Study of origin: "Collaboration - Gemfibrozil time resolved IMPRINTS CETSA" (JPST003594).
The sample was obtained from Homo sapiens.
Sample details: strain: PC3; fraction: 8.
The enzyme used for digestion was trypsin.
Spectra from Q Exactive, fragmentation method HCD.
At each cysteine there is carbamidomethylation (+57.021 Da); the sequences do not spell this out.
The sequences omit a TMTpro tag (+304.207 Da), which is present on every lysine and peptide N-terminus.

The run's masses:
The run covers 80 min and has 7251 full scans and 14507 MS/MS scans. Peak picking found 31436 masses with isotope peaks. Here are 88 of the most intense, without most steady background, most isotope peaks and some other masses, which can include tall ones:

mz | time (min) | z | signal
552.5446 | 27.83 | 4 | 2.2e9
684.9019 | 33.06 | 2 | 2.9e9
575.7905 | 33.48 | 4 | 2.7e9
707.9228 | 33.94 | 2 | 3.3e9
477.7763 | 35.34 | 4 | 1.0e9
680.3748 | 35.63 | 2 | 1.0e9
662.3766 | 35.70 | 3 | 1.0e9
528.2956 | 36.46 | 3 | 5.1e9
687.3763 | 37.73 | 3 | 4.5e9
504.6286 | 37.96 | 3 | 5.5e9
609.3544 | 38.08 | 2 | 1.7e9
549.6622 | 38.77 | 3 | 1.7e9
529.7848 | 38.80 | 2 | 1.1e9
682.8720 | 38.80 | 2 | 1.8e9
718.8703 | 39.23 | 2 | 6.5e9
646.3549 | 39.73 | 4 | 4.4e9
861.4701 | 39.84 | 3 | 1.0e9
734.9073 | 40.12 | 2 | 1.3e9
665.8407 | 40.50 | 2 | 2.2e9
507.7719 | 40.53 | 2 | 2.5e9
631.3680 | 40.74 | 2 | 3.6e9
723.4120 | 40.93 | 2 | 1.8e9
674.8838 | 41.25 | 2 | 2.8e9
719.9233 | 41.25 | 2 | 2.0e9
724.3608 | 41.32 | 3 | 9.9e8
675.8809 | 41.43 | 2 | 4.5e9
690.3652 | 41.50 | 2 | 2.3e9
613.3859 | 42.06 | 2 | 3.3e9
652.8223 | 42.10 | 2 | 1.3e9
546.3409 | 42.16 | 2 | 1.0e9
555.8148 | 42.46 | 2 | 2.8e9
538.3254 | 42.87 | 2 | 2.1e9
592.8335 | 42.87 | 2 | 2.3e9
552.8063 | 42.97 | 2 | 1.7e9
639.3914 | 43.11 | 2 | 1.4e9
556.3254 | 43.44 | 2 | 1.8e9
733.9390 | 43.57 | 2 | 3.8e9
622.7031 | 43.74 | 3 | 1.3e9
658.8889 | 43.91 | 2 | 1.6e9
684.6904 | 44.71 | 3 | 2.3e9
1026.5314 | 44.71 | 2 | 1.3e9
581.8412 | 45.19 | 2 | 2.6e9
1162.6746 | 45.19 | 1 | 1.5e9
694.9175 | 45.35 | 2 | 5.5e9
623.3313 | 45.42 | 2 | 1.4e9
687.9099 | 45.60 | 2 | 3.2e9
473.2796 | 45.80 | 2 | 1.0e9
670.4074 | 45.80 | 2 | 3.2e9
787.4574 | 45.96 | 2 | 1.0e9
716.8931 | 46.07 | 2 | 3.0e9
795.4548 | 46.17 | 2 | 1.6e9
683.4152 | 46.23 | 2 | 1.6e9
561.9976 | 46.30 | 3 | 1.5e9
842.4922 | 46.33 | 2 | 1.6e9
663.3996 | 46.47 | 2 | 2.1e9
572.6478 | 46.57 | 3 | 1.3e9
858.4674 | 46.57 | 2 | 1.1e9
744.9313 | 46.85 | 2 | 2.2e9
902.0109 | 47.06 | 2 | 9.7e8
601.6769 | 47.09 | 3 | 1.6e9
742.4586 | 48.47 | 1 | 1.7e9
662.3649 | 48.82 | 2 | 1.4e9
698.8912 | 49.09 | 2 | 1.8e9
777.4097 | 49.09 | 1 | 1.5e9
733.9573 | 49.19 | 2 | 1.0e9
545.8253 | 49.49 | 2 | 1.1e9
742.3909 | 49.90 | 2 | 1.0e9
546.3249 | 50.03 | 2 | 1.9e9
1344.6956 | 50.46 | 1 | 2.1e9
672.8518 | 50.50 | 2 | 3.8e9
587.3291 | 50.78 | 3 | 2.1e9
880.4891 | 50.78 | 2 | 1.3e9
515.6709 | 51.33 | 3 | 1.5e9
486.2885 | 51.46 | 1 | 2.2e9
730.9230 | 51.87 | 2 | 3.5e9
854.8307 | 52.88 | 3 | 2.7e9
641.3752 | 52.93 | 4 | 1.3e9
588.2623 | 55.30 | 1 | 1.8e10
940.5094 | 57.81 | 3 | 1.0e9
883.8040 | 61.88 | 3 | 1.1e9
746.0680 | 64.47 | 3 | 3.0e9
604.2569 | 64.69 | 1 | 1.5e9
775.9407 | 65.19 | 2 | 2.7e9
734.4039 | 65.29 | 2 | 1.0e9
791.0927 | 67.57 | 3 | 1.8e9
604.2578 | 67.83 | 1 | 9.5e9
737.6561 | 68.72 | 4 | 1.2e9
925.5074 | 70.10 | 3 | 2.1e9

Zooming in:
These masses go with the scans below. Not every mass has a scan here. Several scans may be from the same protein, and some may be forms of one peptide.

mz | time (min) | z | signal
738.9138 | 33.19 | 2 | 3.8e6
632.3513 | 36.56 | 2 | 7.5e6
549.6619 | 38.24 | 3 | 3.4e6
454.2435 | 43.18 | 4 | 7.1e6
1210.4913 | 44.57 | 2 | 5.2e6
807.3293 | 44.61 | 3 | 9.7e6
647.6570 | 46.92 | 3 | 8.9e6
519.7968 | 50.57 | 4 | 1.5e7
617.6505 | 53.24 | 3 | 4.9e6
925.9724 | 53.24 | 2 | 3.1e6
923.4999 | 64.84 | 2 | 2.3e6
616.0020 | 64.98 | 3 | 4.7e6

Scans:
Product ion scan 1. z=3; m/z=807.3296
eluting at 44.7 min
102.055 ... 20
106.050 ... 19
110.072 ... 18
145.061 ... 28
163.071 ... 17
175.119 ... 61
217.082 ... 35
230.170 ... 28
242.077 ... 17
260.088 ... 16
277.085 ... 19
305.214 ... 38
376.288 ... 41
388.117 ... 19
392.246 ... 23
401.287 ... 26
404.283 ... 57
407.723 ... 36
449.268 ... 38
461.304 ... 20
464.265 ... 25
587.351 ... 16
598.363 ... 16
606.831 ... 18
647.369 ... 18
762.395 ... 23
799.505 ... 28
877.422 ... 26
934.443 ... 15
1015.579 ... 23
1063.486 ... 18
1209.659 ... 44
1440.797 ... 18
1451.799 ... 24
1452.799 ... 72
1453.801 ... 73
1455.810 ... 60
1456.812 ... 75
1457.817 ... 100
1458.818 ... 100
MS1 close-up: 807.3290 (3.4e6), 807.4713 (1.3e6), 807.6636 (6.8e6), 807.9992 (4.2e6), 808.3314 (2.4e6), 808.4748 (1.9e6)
Identified fragments:
y1: 106.050
y2: 163.071
b1: 392.246
b2: 449.268
b4: 647.369
b5: 762.395
b6: 877.422
b7: 934.443
b8: 1063.486
y2-H2O: 145.061
y3-H2O: 260.088
immonium E: 102.055
tag ion: 305.214
ID: SGPTDDGEEEM(+15.99)EEDTVTN(+0.98)GS, 90%

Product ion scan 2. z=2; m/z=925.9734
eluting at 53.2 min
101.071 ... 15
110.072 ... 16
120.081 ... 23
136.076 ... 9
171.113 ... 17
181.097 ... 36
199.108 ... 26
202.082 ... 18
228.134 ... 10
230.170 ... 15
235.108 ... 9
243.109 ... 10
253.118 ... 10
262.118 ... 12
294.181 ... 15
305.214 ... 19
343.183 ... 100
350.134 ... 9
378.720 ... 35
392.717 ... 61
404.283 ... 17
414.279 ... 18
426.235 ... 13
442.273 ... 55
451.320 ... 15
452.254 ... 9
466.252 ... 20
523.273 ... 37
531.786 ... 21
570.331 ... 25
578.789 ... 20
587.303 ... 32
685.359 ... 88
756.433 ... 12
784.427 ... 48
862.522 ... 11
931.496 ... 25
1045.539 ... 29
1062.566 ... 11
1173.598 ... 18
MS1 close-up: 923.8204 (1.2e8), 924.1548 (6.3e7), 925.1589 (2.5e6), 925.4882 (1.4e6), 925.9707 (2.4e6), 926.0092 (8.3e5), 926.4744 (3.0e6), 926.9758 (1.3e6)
Identified fragments:
y2: 253.118
b1: 442.273
b2: 570.331
b3: 685.359
b4: 784.427
b5: 931.496
b6: 1045.539
b6^2+: 523.273
b7: 1173.598
b7^2+: 587.303
y2-H2O: 235.108
y3-NH3: 350.134
b7-NH3^2+: 578.789
a1: 414.279
a4: 756.433
internal-PT-CO: 171.113
internal-PT-H2O: 181.097
internal-PT: 199.108
internal-NS: 202.082
internal-LN: 228.134
internal-NQ: 243.109
internal-FN: 262.118
internal-PTLN: 426.235
immonium Q: 101.071
immonium H: 110.072
immonium F: 120.081
tag ion: 305.214
ID: HQDVFNQPTLNSF, 99%

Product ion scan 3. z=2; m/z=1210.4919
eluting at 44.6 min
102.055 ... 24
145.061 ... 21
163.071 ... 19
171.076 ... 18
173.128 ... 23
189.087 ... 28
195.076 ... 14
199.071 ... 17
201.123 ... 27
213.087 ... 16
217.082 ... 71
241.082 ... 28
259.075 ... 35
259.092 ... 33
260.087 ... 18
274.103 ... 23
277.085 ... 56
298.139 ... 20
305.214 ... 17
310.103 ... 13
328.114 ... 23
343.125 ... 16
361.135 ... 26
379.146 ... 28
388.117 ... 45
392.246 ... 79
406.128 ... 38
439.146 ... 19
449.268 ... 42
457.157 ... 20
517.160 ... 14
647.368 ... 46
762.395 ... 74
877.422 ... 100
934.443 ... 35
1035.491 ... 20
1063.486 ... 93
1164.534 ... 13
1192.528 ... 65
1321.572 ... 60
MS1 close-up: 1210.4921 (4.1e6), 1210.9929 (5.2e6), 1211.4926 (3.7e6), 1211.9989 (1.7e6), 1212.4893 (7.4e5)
The same neutral mass as scan 1, in a different charge state and at about the same time. Shared peaks include scan 1's b1, b2, b4, b5, b6, b7, b8 and y2.
Identified fragments:
y2: 163.071
y4: 379.146
b1: 392.246
b2: 449.268
b4: 647.368
b5: 762.395
b6: 877.422
b7: 934.443
b8: 1063.486
b9: 1192.528
b10: 1321.572
y2-H2O: 145.061
y3-H2O: 260.087
y4-H2O: 361.135
a8: 1035.491
a9: 1164.534
internal-TV-CO: 173.128
internal-TD-CO: 189.087
internal-TD-H2O: 199.071
internal-TV: 201.123
internal-TD: 217.082
internal-EE-H2O: 241.082
internal-EM(+15.99)-H2O: 259.075
internal-EE: 259.092
internal-TN(+0.98)G: 274.103
internal-EM(+15.99): 277.085
internal-EEM(+15.99)-H2O: 388.117
internal-EEM(+15.99): 406.128
immonium E: 102.055
tag ion: 305.214
ID: SGPTDDGEEEM(+15.99)EEDTVTN(+0.98)GS, 95%

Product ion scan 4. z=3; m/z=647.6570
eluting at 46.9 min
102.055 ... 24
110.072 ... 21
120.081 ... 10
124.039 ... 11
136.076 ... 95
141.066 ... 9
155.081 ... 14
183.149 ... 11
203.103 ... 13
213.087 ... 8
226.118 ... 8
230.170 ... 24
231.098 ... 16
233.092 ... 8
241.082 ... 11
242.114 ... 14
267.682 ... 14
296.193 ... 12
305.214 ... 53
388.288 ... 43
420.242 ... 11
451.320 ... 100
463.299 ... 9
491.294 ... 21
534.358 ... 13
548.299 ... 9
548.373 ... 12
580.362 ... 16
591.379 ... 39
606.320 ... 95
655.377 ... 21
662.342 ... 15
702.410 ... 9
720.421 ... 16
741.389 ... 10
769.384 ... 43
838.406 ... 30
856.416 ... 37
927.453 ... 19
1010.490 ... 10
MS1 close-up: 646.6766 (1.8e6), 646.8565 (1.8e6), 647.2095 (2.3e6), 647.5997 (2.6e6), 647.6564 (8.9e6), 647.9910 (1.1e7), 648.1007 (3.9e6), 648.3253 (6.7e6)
Identified fragments:
y1: 451.320
y3: 655.377
b1: 491.294
b2: 606.320
b3: 769.384
b4: 856.416
b5: 927.453
y2-CH4SO: 534.358
y3-CH4SO: 591.379
y4-CH4SO: 720.421
b4-H2O: 838.406
b6-H2O: 1010.490
a1: 463.299
a3: 741.389
internal-TE-CO: 203.103
internal-TE-H2O: 213.087
internal-TE: 231.098
immonium E: 102.055
immonium Y: 136.076
tag ion: 305.214
ID: WDYSATEEGM(+15.99)K, 99%

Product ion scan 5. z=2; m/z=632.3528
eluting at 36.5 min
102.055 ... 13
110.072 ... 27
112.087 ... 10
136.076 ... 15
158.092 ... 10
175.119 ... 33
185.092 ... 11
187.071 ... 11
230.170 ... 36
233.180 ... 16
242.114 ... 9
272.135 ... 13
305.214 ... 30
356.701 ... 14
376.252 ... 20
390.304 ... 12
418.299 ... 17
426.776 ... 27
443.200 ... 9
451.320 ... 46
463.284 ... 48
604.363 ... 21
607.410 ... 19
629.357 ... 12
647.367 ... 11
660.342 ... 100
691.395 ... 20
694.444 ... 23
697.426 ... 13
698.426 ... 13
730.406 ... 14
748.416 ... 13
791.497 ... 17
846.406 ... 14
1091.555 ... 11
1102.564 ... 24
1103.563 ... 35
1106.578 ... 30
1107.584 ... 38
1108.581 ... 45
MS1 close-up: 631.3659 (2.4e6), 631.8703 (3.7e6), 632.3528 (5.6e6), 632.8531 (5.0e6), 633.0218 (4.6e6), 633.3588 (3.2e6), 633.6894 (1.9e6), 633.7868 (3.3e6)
Identified fragments:
y1: 175.119
y6: 660.342
y8: 846.406
b1: 418.299
b3: 604.363
b4: 691.395
y1-NH3: 158.092
y2-NH3: 272.135
y4-NH3: 443.200
a1: 390.304
immonium R-NH3: 112.087
tag ion: 305.214
ID: IADSIGNNR, 99%

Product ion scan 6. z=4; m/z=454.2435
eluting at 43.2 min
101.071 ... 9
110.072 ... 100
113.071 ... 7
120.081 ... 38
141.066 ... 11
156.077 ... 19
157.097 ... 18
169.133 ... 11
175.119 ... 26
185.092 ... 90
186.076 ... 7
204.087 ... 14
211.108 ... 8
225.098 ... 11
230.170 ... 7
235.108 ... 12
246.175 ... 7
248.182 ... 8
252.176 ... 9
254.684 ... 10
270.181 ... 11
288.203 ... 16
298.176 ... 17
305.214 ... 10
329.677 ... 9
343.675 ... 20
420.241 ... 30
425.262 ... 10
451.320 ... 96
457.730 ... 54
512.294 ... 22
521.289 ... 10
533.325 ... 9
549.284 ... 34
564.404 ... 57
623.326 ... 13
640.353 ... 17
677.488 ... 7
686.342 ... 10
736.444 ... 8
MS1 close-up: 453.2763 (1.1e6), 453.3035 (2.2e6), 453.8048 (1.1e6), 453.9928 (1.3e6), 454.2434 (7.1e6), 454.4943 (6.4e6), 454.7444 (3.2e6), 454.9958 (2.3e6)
Identified fragments:
y1: 175.119
y2: 288.203
y3: 425.262
y4: 512.294
y5: 640.353
b1: 420.241
b2: 549.284
b3: 686.342
b3^2+: 343.675
b5^2+: 457.730
y5-NH3: 623.326
a2: 521.289
internal-SH: 225.098
immonium Q: 101.071
immonium H: 110.072
immonium F: 120.081
tag ion: 305.214
ID: DEHLDFIQSHLR, 99%

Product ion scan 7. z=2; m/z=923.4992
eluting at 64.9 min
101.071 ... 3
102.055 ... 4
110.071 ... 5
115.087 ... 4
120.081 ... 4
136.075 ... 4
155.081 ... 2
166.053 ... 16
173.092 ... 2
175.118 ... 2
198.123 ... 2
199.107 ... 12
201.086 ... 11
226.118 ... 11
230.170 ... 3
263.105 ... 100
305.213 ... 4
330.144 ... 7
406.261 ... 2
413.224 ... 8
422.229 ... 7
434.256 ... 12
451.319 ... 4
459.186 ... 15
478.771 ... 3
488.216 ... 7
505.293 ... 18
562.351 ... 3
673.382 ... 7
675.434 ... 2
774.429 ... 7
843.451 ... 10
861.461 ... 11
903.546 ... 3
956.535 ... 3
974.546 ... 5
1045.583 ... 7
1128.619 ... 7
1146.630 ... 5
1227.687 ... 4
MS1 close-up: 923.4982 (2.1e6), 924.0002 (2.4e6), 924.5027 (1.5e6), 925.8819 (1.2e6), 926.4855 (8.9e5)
Identified fragments:
y1: 166.053
y2: 263.105
y4: 488.216
b1: 434.256
b2: 505.293
b4: 673.382
b5: 774.429
b6: 861.461
b7: 974.546
b8: 1045.583
b9: 1146.630
y2-CH4SO: 199.107
b6-H2O: 843.451
b7-H2O: 956.535
b9-H2O: 1128.619
b10-H2O: 1227.687
a1: 406.261
internal-AT-H2O: 155.081
internal-AT: 173.092
internal-PQ-CO: 198.123
internal-PQ: 226.118
immonium Q: 101.071
immonium E: 102.055
tag ion: 305.213
ID: EAPATSIATVLPQPM(+15.99), 99%

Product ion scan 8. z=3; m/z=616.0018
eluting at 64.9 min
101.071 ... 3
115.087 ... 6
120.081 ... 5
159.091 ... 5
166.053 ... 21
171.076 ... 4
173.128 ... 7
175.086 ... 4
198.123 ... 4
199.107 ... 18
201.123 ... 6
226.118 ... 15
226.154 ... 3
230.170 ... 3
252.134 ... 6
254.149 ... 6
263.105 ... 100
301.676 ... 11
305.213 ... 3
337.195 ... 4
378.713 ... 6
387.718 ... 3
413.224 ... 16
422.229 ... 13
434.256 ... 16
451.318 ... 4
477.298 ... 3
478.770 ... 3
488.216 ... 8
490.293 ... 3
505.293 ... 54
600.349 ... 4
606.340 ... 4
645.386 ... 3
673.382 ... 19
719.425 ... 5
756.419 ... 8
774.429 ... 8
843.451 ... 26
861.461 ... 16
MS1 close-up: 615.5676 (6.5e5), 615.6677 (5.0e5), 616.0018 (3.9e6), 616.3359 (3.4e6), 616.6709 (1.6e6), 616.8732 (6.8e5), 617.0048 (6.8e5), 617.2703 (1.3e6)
Same neutral mass as scan 7, at another charge and at about the same time. The peaks in common include scan 7's b1, b2, b4, b5, b6, y1, y2 and y4.
Identified fragments:
y1: 166.053
y2: 263.105
y4: 488.216
b1: 434.256
b2: 505.293
b4: 673.382
b5: 774.429
b6: 861.461
y2-CH4SO: 199.107
b5-H2O: 756.419
b6-H2O: 843.451
a2: 477.298
a4: 645.386
internal-SI-CO: 173.128
internal-PQ-CO: 198.123
internal-SI: 201.123
internal-PQ: 226.118
immonium Q: 101.071
tag ion: 305.213
ID: EAPATSIATVLPQPM(+15.99), 98%

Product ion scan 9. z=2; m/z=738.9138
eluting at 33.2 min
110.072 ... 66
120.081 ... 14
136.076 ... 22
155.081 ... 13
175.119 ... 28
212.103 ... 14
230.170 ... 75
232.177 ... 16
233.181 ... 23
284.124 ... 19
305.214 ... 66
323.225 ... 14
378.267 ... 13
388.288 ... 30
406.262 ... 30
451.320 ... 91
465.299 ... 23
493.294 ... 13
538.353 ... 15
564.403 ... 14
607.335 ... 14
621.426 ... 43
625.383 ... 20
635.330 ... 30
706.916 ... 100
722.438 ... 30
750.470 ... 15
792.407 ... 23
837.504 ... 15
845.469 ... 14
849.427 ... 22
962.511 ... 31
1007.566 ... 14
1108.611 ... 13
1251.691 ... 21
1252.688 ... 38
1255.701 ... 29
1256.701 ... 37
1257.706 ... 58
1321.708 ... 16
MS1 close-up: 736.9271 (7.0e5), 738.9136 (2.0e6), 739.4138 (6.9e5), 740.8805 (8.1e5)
Identified fragments:
y1: 451.320
y2: 564.403
y3: 621.426
y4: 750.470
y5: 837.504
b1: 406.262
b2: 493.294
y7-CH4SO: 1007.566
b5-CH4SO: 792.407
b6-CH4SO: 849.427
b7-CH4SO: 962.511
a1: 378.267
a2: 465.299
precursor-CH4SO^2+: 706.916
tag ion: 305.214
ID: TSM(+15.99)SEGIK, 99%

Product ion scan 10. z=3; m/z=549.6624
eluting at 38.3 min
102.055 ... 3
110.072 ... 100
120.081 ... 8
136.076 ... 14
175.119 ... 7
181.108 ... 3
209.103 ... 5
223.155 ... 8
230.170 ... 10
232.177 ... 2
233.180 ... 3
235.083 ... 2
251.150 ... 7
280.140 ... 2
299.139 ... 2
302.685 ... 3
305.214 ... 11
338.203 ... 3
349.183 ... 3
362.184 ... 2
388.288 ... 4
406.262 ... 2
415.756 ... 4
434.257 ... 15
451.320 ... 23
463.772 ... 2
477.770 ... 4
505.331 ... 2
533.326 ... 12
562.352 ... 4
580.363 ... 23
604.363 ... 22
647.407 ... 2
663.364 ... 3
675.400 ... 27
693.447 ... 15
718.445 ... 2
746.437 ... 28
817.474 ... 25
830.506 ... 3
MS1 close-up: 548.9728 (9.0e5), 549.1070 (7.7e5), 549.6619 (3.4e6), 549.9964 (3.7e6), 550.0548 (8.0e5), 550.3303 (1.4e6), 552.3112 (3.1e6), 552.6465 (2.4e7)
Identified fragments:
y1: 451.320
y2: 580.363
y3: 693.447
y4: 830.506
y4^2+: 415.756
b1: 434.257
b2: 533.326
b3: 604.363
b4: 675.400
b5: 746.437
b6: 817.474
b7^2+: 477.770
y2-H2O: 562.352
a1: 406.262
a2: 505.331
a4: 647.407
a5: 718.445
internal-AH-CO: 181.108
internal-AH: 209.103
internal-HL-CO: 223.155
internal-HL: 251.150
internal-AAH: 280.140
immonium E: 102.055
immonium H: 110.072
tag ion: 305.214
ID: EVAAAAHLEK, 99%

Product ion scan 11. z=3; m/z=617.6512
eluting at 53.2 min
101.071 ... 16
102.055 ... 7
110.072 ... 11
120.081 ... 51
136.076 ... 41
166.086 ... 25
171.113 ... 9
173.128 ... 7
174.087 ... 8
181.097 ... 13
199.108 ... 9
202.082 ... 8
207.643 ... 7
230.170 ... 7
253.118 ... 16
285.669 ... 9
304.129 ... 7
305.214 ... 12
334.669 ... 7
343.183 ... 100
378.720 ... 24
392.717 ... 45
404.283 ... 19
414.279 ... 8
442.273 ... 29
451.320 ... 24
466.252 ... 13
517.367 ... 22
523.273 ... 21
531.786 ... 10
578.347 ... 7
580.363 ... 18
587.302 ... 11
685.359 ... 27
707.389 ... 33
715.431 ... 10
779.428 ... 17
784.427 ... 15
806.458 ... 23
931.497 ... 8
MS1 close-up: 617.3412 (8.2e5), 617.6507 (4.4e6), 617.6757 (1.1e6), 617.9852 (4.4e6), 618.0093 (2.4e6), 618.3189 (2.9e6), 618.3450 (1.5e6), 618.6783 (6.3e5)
The same neutral mass as scan 2, at another charge and at about the same time. Recurring here: scan 2's b1, b3, b4, b5, b6^2+, b7^2+ and y2.
Identified fragments:
y1: 166.086
y2: 253.118
b1: 442.273
b2^2+: 285.669
b3: 685.359
b3^2+: 343.183
b4: 784.427
b4^2+: 392.717
b5: 931.497
b5^2+: 466.252
b6^2+: 523.273
b7^2+: 587.302
b3-NH3^2+: 334.669
a1: 414.279
internal-PT-CO: 171.113
internal-NS-CO: 174.087
internal-PT-H2O: 181.097
internal-PT: 199.108
internal-NS: 202.082
immonium Q: 101.071
immonium H: 110.072
immonium F: 120.081
tag ion: 305.214
ID: HQDVFNQPTLNSF, 99%

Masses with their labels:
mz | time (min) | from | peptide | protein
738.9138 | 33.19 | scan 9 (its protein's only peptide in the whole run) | TSM(+15.99)SEGIK | STK35 (rests on one peptide)
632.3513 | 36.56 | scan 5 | IADSIGNNR | NEDD1
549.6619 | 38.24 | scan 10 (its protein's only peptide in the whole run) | EVAAAAHLEK | PAG1 (rests on one peptide)
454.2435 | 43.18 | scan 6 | DEHLDFIQSHLR | DYNC1LI2
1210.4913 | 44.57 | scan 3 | SGPTDDGEEEM(+15.99)EEDTVTN(+0.98)GS | SNRPA1
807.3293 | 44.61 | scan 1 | SGPTDDGEEEM(+15.99)EEDTVTN(+0.98)GS | SNRPA1
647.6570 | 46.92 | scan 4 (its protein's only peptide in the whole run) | WDYSATEEGM(+15.99)K | DBR1 (rests on one peptide)
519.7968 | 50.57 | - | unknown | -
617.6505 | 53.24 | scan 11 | HQDVFNQPTLNSF | FAH
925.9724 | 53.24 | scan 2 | HQDVFNQPTLNSF | FAH
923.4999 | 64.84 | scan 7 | EAPATSIATVLPQPM(+15.99) | NEDD1
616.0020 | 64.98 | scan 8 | EAPATSIATVLPQPM(+15.99) | NEDD1

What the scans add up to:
- Scans 5, 7 and 8: 2 peptides of Protein NEDD1 (NEDD1, Q8NHV4). These scans cover residues 343-357 and 571-579 of its 660 residues.